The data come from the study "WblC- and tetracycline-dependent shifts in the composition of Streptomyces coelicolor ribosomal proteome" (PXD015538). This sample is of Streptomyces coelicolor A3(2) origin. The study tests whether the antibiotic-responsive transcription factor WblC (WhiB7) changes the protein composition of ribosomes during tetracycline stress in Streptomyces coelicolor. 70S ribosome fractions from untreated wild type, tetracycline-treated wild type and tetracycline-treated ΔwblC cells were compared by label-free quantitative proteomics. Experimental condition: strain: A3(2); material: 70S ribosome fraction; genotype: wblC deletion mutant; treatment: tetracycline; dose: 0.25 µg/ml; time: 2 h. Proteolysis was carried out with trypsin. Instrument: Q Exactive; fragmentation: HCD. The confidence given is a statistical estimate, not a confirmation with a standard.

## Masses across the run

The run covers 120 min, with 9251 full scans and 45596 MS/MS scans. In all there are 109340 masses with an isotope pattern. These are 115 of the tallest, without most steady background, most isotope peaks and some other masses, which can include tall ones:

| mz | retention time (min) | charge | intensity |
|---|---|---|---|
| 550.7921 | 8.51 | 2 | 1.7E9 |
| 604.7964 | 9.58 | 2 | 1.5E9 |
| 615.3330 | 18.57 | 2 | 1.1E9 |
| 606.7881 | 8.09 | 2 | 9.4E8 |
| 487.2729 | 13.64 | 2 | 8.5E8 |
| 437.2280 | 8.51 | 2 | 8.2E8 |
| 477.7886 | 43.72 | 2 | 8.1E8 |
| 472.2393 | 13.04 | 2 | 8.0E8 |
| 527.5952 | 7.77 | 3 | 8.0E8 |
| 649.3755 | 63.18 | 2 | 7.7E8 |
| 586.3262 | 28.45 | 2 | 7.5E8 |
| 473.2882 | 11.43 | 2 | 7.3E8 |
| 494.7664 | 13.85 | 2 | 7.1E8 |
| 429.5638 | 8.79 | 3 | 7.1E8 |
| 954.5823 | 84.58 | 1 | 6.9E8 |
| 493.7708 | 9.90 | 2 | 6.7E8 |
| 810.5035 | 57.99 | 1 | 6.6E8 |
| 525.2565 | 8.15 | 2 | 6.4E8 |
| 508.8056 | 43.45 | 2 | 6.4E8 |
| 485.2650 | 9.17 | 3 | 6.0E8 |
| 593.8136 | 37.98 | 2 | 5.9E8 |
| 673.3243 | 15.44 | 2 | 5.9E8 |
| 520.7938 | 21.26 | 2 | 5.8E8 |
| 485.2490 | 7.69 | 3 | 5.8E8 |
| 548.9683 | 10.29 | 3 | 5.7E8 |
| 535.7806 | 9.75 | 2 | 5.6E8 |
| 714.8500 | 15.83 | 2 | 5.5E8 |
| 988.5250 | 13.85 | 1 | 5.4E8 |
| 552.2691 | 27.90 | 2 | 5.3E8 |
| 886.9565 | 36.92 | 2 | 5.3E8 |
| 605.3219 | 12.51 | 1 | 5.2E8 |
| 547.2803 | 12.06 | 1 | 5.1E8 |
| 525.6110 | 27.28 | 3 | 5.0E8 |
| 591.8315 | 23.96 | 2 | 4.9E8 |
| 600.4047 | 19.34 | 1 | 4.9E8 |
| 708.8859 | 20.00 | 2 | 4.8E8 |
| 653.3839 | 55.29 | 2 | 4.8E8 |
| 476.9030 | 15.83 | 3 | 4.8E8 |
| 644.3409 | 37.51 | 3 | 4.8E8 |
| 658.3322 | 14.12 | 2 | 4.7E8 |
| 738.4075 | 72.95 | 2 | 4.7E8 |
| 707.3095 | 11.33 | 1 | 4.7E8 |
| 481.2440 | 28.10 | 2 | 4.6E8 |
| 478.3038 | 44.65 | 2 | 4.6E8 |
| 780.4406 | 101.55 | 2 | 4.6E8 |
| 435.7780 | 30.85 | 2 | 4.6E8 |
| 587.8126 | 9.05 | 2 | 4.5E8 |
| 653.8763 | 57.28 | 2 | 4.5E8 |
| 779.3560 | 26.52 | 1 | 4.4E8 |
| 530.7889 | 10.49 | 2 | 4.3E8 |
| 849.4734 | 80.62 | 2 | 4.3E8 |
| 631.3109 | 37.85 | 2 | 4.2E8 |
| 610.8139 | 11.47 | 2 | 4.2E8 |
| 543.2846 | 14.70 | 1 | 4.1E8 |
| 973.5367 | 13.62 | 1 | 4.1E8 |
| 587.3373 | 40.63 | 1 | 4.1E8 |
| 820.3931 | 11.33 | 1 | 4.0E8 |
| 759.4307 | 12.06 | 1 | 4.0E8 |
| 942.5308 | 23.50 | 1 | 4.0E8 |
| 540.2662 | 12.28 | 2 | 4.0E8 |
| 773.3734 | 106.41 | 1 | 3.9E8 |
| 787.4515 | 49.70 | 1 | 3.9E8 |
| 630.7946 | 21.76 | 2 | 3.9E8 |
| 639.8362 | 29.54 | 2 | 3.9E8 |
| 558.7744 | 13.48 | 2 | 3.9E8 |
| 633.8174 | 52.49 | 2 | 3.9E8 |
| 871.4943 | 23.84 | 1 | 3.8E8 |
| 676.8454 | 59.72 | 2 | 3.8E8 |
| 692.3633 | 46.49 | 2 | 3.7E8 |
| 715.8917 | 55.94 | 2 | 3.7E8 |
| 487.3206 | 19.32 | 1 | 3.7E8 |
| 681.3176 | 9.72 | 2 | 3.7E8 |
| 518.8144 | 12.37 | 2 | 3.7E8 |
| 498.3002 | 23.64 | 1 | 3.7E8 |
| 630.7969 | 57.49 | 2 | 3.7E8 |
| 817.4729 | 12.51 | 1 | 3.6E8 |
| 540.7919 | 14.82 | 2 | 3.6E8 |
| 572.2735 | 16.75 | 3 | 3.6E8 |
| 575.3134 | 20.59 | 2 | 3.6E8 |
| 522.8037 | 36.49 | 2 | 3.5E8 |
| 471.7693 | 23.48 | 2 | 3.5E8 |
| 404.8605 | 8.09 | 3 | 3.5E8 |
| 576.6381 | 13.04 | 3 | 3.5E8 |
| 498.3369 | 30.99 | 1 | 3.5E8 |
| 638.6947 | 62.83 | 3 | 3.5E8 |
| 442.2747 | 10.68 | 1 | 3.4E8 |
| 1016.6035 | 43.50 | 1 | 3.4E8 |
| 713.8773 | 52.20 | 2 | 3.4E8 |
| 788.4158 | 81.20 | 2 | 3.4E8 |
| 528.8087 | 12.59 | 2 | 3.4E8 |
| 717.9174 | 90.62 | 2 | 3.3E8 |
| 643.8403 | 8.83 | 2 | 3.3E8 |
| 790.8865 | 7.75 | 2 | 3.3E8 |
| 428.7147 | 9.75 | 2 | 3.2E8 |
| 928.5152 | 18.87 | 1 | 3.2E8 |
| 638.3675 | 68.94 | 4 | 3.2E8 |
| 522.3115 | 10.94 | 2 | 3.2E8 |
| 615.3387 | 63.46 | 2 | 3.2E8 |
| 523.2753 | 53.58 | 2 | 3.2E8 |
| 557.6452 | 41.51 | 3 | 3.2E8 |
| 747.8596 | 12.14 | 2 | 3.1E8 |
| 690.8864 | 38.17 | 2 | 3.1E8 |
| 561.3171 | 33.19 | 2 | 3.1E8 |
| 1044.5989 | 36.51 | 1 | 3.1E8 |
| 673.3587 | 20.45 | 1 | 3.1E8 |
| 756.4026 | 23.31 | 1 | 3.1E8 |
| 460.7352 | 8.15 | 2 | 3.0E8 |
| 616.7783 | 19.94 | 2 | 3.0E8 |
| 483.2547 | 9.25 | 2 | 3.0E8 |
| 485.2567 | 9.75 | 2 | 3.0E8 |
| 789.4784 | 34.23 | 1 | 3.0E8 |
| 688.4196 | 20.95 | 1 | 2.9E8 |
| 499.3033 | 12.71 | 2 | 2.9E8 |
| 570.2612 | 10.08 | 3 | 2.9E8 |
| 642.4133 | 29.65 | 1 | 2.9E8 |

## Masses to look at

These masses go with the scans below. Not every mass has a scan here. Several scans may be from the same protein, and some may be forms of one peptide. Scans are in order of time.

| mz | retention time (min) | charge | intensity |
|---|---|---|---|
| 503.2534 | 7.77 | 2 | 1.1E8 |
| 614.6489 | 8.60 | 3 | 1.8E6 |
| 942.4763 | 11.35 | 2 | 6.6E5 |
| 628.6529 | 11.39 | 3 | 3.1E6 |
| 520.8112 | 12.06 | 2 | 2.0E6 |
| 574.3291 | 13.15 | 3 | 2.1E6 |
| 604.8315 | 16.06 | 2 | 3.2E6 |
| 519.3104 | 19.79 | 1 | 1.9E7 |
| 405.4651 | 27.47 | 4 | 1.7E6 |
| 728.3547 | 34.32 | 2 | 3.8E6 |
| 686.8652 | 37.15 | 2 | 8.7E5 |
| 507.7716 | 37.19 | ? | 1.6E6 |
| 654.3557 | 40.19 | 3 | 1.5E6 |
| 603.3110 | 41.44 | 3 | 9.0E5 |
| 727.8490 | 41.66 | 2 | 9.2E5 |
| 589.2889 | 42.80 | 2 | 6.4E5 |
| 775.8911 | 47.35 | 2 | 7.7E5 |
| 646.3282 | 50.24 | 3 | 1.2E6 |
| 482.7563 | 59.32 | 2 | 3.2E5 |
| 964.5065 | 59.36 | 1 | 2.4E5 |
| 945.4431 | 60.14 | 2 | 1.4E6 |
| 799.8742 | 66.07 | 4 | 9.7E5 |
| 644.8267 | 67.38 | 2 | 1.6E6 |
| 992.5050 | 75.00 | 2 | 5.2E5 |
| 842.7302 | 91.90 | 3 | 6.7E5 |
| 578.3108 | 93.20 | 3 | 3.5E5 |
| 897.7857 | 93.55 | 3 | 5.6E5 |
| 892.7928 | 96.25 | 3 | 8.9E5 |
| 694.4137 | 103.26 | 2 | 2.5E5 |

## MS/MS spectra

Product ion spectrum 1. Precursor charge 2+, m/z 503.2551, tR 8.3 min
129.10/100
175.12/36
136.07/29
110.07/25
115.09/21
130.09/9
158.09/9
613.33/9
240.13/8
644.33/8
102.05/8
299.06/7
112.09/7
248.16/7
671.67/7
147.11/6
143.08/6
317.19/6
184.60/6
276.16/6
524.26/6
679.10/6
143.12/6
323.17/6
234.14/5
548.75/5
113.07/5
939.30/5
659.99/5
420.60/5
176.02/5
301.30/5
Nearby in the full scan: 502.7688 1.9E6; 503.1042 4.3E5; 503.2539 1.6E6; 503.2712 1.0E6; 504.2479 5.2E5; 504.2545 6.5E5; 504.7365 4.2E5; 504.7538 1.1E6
Proposed sequence: no peptide assigned

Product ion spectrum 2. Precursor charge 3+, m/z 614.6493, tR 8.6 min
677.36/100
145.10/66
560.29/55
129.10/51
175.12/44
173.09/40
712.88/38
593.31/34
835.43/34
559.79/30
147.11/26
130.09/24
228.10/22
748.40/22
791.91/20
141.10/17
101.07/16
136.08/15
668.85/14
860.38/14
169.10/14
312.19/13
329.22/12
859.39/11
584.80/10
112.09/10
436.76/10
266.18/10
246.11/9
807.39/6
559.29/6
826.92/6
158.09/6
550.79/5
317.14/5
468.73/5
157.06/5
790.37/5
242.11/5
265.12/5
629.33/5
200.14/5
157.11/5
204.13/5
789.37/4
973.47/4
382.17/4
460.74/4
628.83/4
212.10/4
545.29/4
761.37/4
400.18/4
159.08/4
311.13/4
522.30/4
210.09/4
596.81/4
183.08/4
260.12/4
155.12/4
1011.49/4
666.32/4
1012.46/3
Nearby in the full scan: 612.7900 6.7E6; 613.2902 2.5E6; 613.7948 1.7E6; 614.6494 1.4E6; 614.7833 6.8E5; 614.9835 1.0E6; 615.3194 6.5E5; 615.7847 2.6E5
Proposed sequence: TASSAAPAPSEKGAEVGRR [99%]
Protein: Transferase (SCO1759, Q9EWW7)
Matched peaks: y(13)++ at 677.36, a(2) at 145.10, y(1) at 175.12, b(2) at 173.09, y(14)++ at 712.88, y(11)++ at 593.31, y(17)++ at 835.43, internal ASS-H2O at 228.10, y(15)++ at 748.40, y(16)++ at 791.91, internal AP-CO at 141.10, y(13)-NH3++ at 668.85, internal AP at 169.10, y(11)-NH3++ at 584.80, imm R-NH3 at 112.09, y(8)++ at 436.76, internal ASS at 246.11, y(17)-NH3++ at 826.92, y(1)-NH3 at 158.09, internal ASSA at 317.14, b(3)-H2O at 242.11, y(12)++ 13C at 629.33, y(1)-H2O at 157.11, y(12)++ at 628.83, b(5)-H2O at 400.18, internal AS at 159.08, b(3) at 260.12

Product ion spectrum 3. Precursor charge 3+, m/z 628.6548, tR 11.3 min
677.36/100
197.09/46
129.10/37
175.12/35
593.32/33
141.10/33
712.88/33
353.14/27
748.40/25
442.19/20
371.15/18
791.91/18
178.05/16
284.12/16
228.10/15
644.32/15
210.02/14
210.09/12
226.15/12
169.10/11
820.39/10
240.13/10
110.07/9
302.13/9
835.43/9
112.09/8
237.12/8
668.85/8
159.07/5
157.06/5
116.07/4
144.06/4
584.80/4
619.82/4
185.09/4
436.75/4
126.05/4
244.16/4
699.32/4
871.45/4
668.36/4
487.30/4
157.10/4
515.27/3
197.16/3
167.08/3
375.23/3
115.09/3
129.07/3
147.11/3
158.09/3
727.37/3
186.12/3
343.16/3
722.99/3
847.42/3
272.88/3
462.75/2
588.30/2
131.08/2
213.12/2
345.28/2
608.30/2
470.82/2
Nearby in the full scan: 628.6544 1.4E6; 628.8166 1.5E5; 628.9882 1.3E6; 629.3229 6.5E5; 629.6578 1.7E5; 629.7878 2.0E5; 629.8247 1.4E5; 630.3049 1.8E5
Against scan 2, this peptide measures about 42.02 Da heavier. The peaks in common include that scan's y(1), y(8)++, y(11)++, y(13)++, y(14)++, y(15)++, y(16)++ and y(17)++. Shifted by that mass: scan 2's b(3) to 302.13.
Proposed sequence: [Acetyl]-TASSAAPAPSEKGAEVGRR [99%]
Protein: Transferase (SCO1759, Q9EWW7)
Matched peaks: y(13)++ at 677.36, b(2)-H2O at 197.09, internal VG-CO at 129.10, y(1) at 175.12, y(11)++ at 593.32, internal AP-CO at 141.10, y(14)++ at 712.88, y(15)++ at 748.40, b(5)-H2O at 442.19, b(4)-H2O at 371.15, y(16)++ at 791.91, b(3)-H2O at 284.12, internal AP at 169.10, internal AAP at 240.13, b(3) at 302.13, y(17)++ at 835.43, imm R-NH3 at 112.09, y(13)-NH3++ at 668.85, internal AS at 159.07, a(1) at 116.07, b(1) at 144.06, y(11)-NH3++ at 584.80, internal PS at 185.09, y(8)++ at 436.75, b(8) at 699.32, y(13)-H2O++ at 668.36, y(4) at 487.30, internal VG at 157.10, internal PS-H2O at 167.08, internal GA at 129.07, y(1)-NH3 at 158.09, y(7)-NH3 at 727.37, internal KG at 186.12, internal AS-CO at 131.08

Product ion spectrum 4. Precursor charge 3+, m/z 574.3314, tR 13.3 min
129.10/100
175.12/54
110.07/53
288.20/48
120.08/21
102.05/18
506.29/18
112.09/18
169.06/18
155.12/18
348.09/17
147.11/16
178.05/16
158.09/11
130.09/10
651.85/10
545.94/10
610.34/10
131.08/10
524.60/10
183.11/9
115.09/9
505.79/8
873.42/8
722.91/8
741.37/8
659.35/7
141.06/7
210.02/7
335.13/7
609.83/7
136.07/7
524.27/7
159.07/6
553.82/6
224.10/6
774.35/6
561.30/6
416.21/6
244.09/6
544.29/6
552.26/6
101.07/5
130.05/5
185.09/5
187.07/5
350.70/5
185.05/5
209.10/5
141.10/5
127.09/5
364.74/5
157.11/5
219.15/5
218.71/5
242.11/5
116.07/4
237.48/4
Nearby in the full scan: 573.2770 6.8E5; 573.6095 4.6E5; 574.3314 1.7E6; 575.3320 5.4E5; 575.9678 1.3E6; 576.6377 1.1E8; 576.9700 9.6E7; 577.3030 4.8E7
Proposed sequence: unknown

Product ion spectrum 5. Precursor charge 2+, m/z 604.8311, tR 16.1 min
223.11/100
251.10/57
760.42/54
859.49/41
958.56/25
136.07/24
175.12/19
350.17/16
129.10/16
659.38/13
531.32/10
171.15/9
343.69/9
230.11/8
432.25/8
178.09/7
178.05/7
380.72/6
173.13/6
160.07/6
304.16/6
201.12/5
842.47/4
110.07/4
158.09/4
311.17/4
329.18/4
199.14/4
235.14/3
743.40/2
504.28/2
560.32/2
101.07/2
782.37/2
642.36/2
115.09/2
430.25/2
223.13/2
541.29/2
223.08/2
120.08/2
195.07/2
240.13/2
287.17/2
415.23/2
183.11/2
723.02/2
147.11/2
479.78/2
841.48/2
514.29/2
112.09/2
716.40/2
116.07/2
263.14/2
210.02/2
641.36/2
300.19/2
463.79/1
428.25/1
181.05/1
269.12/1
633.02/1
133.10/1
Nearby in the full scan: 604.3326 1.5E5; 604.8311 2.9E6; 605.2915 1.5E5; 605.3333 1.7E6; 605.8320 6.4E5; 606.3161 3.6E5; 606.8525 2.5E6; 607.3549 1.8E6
Proposed sequence: SYVVTQVKER [99%]
Protein: Phage tail sheath family protein (SCO4253, Q9L0N8)
Matched peaks: a(2) at 223.11, b(2) at 251.10, y(6) at 760.42, y(7) at 859.49, y(8) at 958.56, imm Y at 136.07, y(1) at 175.12, b(3) at 350.17, y(5) at 659.38, y(4) at 531.32, internal VV-CO at 171.15, internal TQ at 230.11, y(3) at 432.25, y(6)++ at 380.72, internal VT-CO at 173.13, y(2) at 304.16, internal VT at 201.12, y(7)-NH3 at 842.47, y(1)-NH3 at 158.09, internal VTQ-H2O at 311.17, internal VTQ at 329.18, internal VV at 199.14, internal YV-CO at 235.14, y(6)-NH3 at 743.40, imm Q at 101.07, y(5)-NH3 at 642.36, y(7)++ at 430.25, y(3)-NH3 at 415.23, internal VT-H2O at 183.11, y(8)++ at 479.78, y(7)-H2O at 841.48, y(4)-NH3 at 514.29, imm R-NH3 at 112.09, internal YV at 263.14, y(5)-H2O at 641.36, internal VVT at 300.19, internal VVTQ at 428.25

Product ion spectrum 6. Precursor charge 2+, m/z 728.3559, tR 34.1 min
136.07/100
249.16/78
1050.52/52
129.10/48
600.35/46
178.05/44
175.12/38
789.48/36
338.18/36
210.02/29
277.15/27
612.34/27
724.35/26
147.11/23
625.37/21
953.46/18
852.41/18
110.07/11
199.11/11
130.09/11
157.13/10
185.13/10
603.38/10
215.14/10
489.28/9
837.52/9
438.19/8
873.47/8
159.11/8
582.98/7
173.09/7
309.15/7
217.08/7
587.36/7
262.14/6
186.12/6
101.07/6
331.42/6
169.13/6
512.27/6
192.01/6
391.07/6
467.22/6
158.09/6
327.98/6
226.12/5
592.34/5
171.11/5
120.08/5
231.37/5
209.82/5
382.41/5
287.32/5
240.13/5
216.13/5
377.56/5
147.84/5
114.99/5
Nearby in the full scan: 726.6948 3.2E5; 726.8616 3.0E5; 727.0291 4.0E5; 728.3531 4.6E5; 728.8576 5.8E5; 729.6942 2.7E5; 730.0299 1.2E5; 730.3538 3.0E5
Proposed sequence: LYEPTQGSIEYR [99%]
Protein: Peptide transport system ATP-binding subunit (bldKE, Q8CJS2)
Matched peaks: imm Y at 136.07, a(2) at 249.16, y(9) at 1050.52, y(1) at 175.12, y(2) at 338.18, b(2) at 277.15, y(6) at 724.35, y(8) at 953.46, y(7) at 852.41, internal PT at 199.11, imm Q at 101.07, y(3) at 467.22, y(1)-NH3 at 158.09, internal PT-CO at 171.11

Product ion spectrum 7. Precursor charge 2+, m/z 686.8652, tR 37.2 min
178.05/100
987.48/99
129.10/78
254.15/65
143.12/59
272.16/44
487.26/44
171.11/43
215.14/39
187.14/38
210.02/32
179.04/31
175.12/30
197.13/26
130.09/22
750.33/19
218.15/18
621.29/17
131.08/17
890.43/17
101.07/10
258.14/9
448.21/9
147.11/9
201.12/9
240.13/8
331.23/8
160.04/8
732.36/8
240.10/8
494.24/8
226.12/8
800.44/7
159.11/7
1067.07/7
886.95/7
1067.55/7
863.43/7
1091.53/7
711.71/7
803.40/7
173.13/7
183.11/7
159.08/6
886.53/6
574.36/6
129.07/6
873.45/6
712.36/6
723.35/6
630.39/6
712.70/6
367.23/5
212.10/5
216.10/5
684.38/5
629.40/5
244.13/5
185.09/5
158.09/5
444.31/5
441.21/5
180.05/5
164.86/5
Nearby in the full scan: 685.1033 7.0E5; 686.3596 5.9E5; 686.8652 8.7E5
Proposed sequence: AVTLPSAGQVTGDR picked at isotope +1 [99%]
Protein: Substrate binding protein (SCO6451, Q9ZBG2)
Matched peaks: y(10) at 987.48, b(3)-H2O at 254.15, a(2) at 143.12, b(3) at 272.16, b(2) at 171.11, y(1) at 175.12, y(9) at 890.43, imm Q at 101.07, internal VTG at 258.14, y(4) at 448.21, internal VTG-H2O at 240.13, y(7) at 732.36, y(10)++ at 494.24, y(8) at 803.40, b(4)-H2O at 367.23, internal SAG at 216.10, y(1)-NH3 at 158.09, internal PSAGQ at 441.21

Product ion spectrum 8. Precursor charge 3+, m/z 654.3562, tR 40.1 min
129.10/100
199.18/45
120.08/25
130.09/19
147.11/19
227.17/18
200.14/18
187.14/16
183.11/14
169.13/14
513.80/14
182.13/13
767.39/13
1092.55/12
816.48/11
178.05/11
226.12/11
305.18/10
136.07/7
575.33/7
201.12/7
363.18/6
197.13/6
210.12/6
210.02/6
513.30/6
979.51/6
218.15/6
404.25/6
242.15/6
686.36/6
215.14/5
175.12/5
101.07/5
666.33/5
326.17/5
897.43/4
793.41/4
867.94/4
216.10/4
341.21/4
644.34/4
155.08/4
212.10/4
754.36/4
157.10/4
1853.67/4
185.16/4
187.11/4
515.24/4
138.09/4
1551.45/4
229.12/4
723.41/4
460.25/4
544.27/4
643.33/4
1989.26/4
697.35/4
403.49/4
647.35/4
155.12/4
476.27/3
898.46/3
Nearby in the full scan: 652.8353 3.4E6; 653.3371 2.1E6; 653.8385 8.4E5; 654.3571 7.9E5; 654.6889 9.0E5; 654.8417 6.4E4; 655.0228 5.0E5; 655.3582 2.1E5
Proposed sequence: LIVKDGDKPVETFDVSAK [90%]
Protein: Phage tail sheath family protein (SCO4253, Q9L0N8)
Matched peaks: y(1)-H2O at 129.10, a(2) at 199.18, imm F at 120.08, y(1)-NH3 at 130.09, y(1) at 147.11, b(2) at 227.17, y(2)-H2O at 200.14, y(7) at 767.39, y(10) at 1092.55, y(3) at 305.18, y(2)-NH3 at 201.12, y(2) at 218.15, y(4) at 404.25, y(6) at 666.33, internal PVE at 326.17, y(16)++ at 867.94, y(14)++ at 754.36, b(7)-H2O at 723.41

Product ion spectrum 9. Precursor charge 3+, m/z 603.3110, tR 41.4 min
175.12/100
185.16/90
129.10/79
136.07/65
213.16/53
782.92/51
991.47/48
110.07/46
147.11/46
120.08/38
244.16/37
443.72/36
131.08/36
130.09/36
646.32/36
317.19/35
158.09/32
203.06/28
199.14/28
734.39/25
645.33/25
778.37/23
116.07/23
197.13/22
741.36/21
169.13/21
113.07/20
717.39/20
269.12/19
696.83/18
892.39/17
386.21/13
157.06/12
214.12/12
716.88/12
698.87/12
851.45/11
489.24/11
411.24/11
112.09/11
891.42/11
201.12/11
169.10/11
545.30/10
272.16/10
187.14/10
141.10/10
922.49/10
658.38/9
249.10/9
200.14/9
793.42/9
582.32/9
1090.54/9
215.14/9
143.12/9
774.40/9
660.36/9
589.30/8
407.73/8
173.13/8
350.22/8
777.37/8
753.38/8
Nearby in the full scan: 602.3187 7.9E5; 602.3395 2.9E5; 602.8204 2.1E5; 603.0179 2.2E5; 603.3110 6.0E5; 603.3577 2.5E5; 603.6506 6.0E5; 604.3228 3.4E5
Proposed sequence: TRERLDDYTLELQR [99%]
Protein: Transcription regulator PadR N-terminal domain-containing protein (SCO3900, Q9X8T6)
Matched peaks: y(1) at 175.12, imm Y at 136.07, b(7)++ at 443.72, y(1)-NH3 at 158.09, b(11)++ at 696.83, b(6)++ at 386.21, imm R-NH3 at 112.09, y(4) at 545.30, b(4)++ at 272.16, y(7) at 922.49, b(12)++ at 753.38

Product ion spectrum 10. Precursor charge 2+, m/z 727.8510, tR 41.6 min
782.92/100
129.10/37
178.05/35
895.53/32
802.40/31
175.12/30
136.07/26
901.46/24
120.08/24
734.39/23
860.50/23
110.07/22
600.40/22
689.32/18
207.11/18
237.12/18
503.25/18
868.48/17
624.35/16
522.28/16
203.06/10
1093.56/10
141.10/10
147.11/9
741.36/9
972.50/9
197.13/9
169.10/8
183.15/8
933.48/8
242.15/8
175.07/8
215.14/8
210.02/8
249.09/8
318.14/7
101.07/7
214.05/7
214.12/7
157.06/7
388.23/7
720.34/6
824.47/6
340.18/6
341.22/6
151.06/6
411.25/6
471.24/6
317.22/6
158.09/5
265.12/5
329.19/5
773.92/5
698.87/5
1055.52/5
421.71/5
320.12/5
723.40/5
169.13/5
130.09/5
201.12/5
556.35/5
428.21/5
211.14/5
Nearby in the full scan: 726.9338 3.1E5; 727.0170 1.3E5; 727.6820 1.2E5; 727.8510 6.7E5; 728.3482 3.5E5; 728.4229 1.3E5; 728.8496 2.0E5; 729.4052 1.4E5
Proposed sequence: SFTM[Oxidation]AVIADDNVR [90%]
Protein: Substrate binding protein (SCO6451, Q9ZBG2)
Matched peaks: y(7) at 802.40, y(1) at 175.12, y(8) at 901.46, imm F at 120.08, y(6) at 689.32, a(2) at 207.11, y(4) at 503.25, y(9) at 972.50, b(3)-H2O at 318.14, y(3) at 388.23, y(1)-NH3 at 158.09, internal TM[Oxidation]A at 320.12

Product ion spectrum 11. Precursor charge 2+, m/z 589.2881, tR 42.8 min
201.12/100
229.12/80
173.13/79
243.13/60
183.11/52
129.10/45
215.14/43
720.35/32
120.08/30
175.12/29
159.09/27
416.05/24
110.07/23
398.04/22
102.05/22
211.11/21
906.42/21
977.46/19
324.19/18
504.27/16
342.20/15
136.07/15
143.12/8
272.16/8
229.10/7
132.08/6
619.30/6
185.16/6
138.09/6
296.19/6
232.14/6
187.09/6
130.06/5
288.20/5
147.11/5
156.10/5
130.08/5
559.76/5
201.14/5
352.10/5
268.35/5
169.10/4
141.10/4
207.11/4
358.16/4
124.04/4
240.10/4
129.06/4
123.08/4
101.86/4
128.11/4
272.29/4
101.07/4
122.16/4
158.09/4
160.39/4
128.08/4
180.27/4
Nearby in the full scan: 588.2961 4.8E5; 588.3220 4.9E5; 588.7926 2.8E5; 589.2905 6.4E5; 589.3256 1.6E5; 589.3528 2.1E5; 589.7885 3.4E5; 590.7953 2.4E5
Proposed sequence: SLAWTDETVR [80%]
Protein: ANTAR domain-containing protein (SCO4028, Q9ADN0), if the peptide is right
Matched peaks: b(2) at 201.12, a(2) at 173.13, b(2)-H2O at 183.11, y(6) at 720.35, y(1) at 175.12, imm W at 159.09, imm E at 102.05, y(7) at 906.42, y(8) at 977.46, y(4) at 504.27, b(3) at 272.16, y(5) at 619.30, y(1)-NH3 at 158.09

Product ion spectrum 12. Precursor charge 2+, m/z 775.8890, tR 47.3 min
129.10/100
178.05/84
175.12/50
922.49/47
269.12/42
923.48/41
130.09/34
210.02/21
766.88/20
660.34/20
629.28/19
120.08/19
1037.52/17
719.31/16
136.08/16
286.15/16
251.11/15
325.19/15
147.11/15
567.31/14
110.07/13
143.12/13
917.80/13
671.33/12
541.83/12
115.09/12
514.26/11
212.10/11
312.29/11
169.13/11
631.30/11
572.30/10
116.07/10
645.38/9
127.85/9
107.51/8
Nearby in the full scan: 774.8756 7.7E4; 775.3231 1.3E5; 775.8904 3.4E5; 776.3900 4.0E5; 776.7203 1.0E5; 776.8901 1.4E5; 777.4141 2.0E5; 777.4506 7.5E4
Proposed sequence: ERLDDYTLELQR [80%]
Protein: Transcription regulator PadR N-terminal domain-containing protein (SCO3900, Q9X8T6), if the peptide is right
Matched peaks: y(1) at 175.12, y(7) at 922.49, b(2)-NH3 at 269.12, prec-H2O++ at 766.88, b(5) at 629.28, y(8) at 1037.52, imm Y at 136.08, b(2) at 286.15, b(4) at 514.26

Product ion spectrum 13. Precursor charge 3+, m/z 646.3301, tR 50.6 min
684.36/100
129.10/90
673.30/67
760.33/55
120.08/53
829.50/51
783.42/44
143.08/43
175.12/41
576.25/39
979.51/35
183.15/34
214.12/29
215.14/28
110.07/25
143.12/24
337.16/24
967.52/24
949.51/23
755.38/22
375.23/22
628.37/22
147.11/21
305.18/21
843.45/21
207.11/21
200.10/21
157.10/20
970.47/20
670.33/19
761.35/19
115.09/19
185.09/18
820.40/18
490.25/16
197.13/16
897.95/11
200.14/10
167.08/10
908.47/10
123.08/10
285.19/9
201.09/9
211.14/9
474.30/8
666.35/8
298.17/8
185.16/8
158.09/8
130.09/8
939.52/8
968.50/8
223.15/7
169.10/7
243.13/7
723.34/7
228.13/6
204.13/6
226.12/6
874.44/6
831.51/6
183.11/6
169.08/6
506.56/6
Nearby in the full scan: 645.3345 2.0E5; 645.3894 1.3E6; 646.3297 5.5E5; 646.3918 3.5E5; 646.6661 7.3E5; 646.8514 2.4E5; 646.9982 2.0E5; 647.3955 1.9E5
Proposed sequence: IRLEGDVPSPISPPSGC[Carbamidomethyl]R [90%]
Protein: Peptide transport system ATP-binding subunit (bldKE, Q8CJS2)
Matched peaks: b(6) at 684.36, y(6) at 673.30, y(7) at 760.33, y(1) at 175.12, y(6)++ at 337.16, b(9) at 967.52, b(9)-H2O at 949.51, y(9) at 970.47, b(6)-H2O at 666.35, internal SPI at 298.17, y(1)-NH3 at 158.09, a(9) at 939.52

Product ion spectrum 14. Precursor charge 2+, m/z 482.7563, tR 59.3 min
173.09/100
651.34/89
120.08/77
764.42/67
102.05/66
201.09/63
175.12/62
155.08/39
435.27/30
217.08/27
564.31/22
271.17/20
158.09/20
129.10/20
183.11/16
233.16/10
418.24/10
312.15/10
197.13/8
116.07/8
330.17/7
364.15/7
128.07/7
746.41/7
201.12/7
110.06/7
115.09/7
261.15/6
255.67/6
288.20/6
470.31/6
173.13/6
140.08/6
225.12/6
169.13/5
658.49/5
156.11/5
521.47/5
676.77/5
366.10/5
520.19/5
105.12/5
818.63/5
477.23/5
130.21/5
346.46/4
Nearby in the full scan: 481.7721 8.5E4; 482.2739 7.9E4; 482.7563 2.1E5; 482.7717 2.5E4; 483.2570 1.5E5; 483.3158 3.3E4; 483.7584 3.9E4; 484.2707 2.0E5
Proposed sequence: AELSEFLR [99%]
Protein: DNA-binding protein (SCO4944, Q9ADL0)
Matched peaks: a(2) at 173.09, y(5) at 651.34, imm F at 120.08, y(6) at 764.42, imm E at 102.05, b(2) at 201.09, y(1) at 175.12, y(3) at 435.27, internal SE at 217.08, y(4) at 564.31, y(2)-NH3 at 271.17, y(1)-NH3 at 158.09, internal LS-H2O at 183.11, y(3)-NH3 at 418.24, internal SEF at 364.15, y(6)-H2O at 746.41, internal LS at 201.12, y(2) at 288.20, internal LS-CO at 173.13, internal LSEF at 477.23

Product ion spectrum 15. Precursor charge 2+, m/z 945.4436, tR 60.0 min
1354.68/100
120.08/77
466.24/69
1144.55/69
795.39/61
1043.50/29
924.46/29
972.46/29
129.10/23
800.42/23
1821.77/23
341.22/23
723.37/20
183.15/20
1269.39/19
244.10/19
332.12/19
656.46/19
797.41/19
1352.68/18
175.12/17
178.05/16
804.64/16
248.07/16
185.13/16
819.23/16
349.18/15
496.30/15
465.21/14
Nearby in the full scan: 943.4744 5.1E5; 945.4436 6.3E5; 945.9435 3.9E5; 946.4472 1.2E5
Proposed sequence: FSDGEPLTAGDVVYTYR [90%]
Protein: Substrate binding protein (SCO6451, Q9ZBG2)
Matched peaks: y(12) at 1354.68, imm F at 120.08, y(10) at 1144.55, y(9) at 1043.50, y(8) at 972.46, y(6) at 800.42, b(3)-H2O at 332.12, y(1) at 175.12

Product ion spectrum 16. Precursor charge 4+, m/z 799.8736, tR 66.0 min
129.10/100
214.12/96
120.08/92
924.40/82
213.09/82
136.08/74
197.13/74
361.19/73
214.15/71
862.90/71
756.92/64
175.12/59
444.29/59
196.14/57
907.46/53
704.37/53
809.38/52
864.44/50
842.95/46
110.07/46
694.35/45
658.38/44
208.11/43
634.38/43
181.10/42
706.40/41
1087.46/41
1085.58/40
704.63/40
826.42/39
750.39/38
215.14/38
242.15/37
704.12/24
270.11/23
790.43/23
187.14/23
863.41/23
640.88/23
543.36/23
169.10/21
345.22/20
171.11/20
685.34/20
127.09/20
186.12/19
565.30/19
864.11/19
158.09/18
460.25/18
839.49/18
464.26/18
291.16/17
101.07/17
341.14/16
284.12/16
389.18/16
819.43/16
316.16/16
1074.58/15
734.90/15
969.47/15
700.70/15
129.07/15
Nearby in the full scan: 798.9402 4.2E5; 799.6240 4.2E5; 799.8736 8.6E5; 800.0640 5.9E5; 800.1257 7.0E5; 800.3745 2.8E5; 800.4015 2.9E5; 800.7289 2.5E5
Proposed sequence: LTADGKEHFEQLLSQAGPDAYDDETFAAR picked at isotope +1 [90%]
Protein: Transcription regulator PadR N-terminal domain-containing protein (SCO3900, Q9X8T6)
Matched peaks: imm F at 120.08, y(8) at 924.40, imm Y at 136.08, b(2)-H2O at 197.13, y(1) at 175.12, y(7) at 809.38, imm H at 110.07, y(6) at 694.35, y(9) at 1087.46, b(2) at 215.14, internal GPD at 270.11, a(2) at 187.14, b(12)++ at 685.34, y(5) at 565.30, y(1)-NH3 at 158.09, y(4) at 464.26, imm Q at 101.07, internal AGPD at 341.14, internal PDA at 284.12

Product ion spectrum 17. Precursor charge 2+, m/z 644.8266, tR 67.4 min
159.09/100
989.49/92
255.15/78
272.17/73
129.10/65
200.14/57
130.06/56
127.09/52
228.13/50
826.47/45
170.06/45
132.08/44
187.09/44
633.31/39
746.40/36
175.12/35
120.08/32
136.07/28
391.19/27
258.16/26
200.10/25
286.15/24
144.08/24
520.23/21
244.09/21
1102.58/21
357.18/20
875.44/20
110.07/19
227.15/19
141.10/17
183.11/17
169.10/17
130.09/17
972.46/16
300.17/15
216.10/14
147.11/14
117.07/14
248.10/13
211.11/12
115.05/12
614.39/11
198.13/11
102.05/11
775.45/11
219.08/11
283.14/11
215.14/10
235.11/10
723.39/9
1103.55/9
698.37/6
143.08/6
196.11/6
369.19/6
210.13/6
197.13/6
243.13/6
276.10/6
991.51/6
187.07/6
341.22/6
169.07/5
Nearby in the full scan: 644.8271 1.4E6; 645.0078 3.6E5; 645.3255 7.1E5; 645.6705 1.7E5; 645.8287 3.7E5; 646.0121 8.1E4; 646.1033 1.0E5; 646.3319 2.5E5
Proposed sequence: WLNELIESER [99%]
Protein: Transcription regulator PadR N-terminal domain-containing protein (SCO3900, Q9X8T6)
Matched peaks: imm W at 159.09, y(8) at 989.49, a(2) at 272.17, y(5) at 633.31, y(6) at 746.40, y(1) at 175.12, y(3) at 391.19, y(2)-H2O at 286.15, y(4) at 520.23, y(9) at 1102.58, internal LNE at 357.18, y(7) at 875.44, y(8)-NH3 at 972.46, b(2) at 300.17, imm E at 102.05

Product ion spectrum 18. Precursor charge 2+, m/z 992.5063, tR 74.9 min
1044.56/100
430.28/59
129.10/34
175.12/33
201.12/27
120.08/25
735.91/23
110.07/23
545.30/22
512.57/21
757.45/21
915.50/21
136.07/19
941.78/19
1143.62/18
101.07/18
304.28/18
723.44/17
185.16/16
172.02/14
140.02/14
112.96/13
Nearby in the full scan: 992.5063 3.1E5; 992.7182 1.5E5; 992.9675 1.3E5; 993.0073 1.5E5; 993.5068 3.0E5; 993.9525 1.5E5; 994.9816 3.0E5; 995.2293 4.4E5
Proposed sequence: LEQGNGQNVSAEVLDAIAR [90%]
Protein: DNA-binding protein (SCO4944, Q9ADL0)
Matched peaks: y(10) at 1044.56, y(4) at 430.28, y(1) at 175.12, y(5) at 545.30, y(7) at 757.45, y(11) at 1143.62, imm Q at 101.07

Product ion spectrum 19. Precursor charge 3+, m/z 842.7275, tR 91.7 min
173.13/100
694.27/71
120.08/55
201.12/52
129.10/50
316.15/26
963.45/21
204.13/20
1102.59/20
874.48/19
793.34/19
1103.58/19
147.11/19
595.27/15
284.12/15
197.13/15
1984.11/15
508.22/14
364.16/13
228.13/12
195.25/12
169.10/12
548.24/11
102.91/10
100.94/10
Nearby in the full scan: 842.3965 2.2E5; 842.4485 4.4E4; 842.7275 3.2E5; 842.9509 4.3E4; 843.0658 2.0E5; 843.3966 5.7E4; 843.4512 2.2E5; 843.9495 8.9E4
Proposed sequence: AVDGVDFEVFPGESLGLVGESGC[Carbamidomethyl]GK picked at isotope +1 [90%]
Protein: Peptide transport system ATP-binding subunit (bldKE, Q8CJS2)
Matched peaks: y(7) at 694.27, imm F at 120.08, y(1)-H2O at 129.10, y(10) at 963.45, y(2) at 204.13, y(8) at 793.34, y(1) at 147.11, internal PGE at 284.12, y(5) at 508.22, y(3) at 364.16

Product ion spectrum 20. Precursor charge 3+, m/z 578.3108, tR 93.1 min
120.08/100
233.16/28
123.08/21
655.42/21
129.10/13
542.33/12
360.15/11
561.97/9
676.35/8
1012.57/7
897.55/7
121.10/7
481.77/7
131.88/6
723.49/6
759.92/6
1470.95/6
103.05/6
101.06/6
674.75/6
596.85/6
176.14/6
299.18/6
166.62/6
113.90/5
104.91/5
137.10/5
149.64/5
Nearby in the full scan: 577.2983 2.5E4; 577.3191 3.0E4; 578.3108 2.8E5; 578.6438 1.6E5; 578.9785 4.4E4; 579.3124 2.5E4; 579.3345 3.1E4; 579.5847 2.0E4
Proposed sequence: FLDTPFDEILAARPK [90%]
Protein: rRNA methylase (SCO1597, O88057)
Matched peaks: imm F at 120.08, a(2) at 233.16, y(6) at 655.42, y(1)-H2O at 129.10, y(5) at 542.33, internal PFD at 360.15, y(9) at 1012.57, y(8) at 897.55

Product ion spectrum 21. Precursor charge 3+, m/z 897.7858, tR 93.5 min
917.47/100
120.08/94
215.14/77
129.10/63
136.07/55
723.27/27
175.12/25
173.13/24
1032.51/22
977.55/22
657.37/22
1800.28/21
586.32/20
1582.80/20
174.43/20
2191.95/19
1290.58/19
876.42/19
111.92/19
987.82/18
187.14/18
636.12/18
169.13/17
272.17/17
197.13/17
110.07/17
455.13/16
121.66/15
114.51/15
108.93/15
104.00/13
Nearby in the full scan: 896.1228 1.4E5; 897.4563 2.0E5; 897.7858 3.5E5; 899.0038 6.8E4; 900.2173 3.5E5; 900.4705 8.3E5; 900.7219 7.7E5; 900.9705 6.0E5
Proposed sequence: ELAPVRSEIQM[Oxidation]IFQDPYASLNPR picked at isotope +1 [85%]
Protein: Peptide transport system ATP-binding subunit (bldKE, Q8CJS2)
Matched peaks: y(8) at 917.47, imm F at 120.08, a(2) at 215.14, imm Y at 136.07, y(1) at 175.12, y(9) at 1032.51, b(9)-H2O at 977.55, y(6) at 657.37, y(5) at 586.32, internal PV-CO at 169.13, y(2) at 272.17, internal PV at 197.13

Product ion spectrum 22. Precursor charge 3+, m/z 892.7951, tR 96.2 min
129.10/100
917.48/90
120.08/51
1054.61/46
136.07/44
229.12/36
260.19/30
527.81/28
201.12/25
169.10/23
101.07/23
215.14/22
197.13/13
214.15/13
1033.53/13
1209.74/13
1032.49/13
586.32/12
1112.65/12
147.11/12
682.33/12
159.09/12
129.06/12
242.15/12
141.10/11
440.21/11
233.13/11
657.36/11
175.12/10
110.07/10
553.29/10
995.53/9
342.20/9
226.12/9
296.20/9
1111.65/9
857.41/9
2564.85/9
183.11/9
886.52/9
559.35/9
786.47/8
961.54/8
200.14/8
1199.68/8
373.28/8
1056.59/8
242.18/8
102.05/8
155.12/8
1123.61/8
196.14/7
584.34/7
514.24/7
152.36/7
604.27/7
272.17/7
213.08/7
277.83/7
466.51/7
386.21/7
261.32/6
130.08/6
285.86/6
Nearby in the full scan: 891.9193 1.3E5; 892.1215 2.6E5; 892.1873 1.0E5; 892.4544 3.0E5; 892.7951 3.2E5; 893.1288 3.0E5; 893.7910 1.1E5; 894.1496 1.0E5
Proposed sequence: ELAPVRSEIQMIFQDPYASLNPR picked at isotope +2 [90%]
Protein: Peptide transport system ATP-binding subunit (bldKE, Q8CJS2)
Matched peaks: y(8) at 917.48, imm F at 120.08, imm Y at 136.07, imm Q at 101.07, a(2) at 215.14, y(9) at 1032.49, y(5) at 586.32, y(6) at 657.36, y(1) at 175.12, b(10)-H2O++ at 553.29, a(1) at 102.05, b(10) at 1123.61, y(2) at 272.17, y(3) at 386.21

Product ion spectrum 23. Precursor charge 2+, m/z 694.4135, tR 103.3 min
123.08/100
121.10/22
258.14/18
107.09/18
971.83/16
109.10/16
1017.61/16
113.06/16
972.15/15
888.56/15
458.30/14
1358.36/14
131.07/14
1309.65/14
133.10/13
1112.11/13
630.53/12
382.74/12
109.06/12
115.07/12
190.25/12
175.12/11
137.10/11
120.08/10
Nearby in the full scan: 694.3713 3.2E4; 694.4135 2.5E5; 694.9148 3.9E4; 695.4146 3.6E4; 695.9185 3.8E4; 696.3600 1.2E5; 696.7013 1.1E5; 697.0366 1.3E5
Proposed sequence: SGILEFAVLGLLR [90%]
Protein: Transcription regulator PadR N-terminal domain-containing protein (SCO3900, Q9X8T6)
Matched peaks: b(3) at 258.14, y(9) at 1017.61, y(8) at 888.56, y(4) at 458.30, y(1) at 175.12, imm F at 120.08

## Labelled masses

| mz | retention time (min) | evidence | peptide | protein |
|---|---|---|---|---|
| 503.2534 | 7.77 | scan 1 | unlabelled | - |
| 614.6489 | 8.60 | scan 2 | TASSAAPAPSEKGAEVGRR | Transferase (Q9EWW7) |
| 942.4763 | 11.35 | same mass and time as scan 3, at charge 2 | [Acetyl]-TASSAAPAPSEKGAEVGRR | Transferase (Q9EWW7) |
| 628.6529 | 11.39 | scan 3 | [Acetyl]-TASSAAPAPSEKGAEVGRR | Transferase (Q9EWW7) |
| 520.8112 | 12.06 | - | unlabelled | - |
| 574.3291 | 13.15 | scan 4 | unlabelled | - |
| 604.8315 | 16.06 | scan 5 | SYVVTQVKER | Phage tail sheath family protein (Q9L0N8) |
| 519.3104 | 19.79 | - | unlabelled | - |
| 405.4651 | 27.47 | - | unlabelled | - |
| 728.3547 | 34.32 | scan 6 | LYEPTQGSIEYR | bldKE |
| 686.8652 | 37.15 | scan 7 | AVTLPSAGQVTGDR picked at isotope +1 | Substrate binding protein (Q9ZBG2) |
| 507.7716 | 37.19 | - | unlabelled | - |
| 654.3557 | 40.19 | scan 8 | LIVKDGDKPVETFDVSAK | Phage tail sheath family protein (Q9L0N8) |
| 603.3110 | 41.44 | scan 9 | TRERLDDYTLELQR | Transcription regulator PadR N-terminal domain-containing protein (Q9X8T6) |
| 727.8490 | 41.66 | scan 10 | SFTM[Oxidation]AVIADDNVR | Substrate binding protein (Q9ZBG2) |
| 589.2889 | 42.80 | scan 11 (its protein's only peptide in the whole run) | SLAWTDETVR (uncertain) | ANTAR domain-containing protein (Q9ADN0), if the peptide is right (rests on one peptide) |
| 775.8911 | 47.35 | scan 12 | ERLDDYTLELQR (uncertain) | Transcription regulator PadR N-terminal domain-containing protein (Q9X8T6), if the peptide is right |
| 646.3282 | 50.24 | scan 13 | IRLEGDVPSPISPPSGC[Carbamidomethyl]R | bldKE |
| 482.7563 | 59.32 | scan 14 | AELSEFLR | DNA-binding protein (Q9ADL0) |
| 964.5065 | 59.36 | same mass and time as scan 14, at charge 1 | AELSEFLR | DNA-binding protein (Q9ADL0) |
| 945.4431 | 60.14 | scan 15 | FSDGEPLTAGDVVYTYR | Substrate binding protein (Q9ZBG2) |
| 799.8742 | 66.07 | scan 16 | LTADGKEHFEQLLSQAGPDAYDDETFAAR picked at isotope +1 | Transcription regulator PadR N-terminal domain-containing protein (Q9X8T6) |
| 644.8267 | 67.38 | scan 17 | WLNELIESER | Transcription regulator PadR N-terminal domain-containing protein (Q9X8T6) |
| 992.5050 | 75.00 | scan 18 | LEQGNGQNVSAEVLDAIAR | DNA-binding protein (Q9ADL0) |
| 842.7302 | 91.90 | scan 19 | AVDGVDFEVFPGESLGLVGESGC[Carbamidomethyl]GK picked at isotope +1 | bldKE |
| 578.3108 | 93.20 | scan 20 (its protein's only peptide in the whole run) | FLDTPFDEILAARPK | rRNA methylase (O88057) (rests on one peptide) |
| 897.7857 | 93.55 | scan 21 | ELAPVRSEIQM[Oxidation]IFQDPYASLNPR picked at isotope +1 | bldKE |
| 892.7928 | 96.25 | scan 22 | ELAPVRSEIQMIFQDPYASLNPR picked at isotope +2 | bldKE |
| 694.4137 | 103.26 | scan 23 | SGILEFAVLGLLR | Transcription regulator PadR N-terminal domain-containing protein (Q9X8T6) |

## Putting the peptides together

- Scans 5 and 8: 2 peptides of Phage tail sheath family protein (SCO4253, Q9L0N8). These scans cover residues 157-174 and 179-188 of its 534 residues.
- Scans 6, 13, 19, 21 and 22: 4 peptides of Peptide transport system ATP-binding subunit (bldKE, Q8CJS2). These scans cover residues 53-77, 87-98, 109-131 and 294-311 of its 381 residues.
- Scans 7, 10 and 15: 3 peptides of Substrate binding protein (SCO6451, Q9ZBG2). These scans cover residues 118-134, 236-248 and 288-301 of its 542 residues.
- Scans 9, 16, 17 and 23: 4 peptides of Transcription regulator PadR N-terminal domain-containing protein (SCO3900, Q9X8T6). These scans cover residues 5-17, 83-111, 148-161 and 173-182 of its 225 residues. Scan 12 may belong here too.
- Scans 14 and 18: 2 peptides of DNA-binding protein (SCO4944, Q9ADL0). These scans cover residues 9-16 and 60-78 of its 291 residues.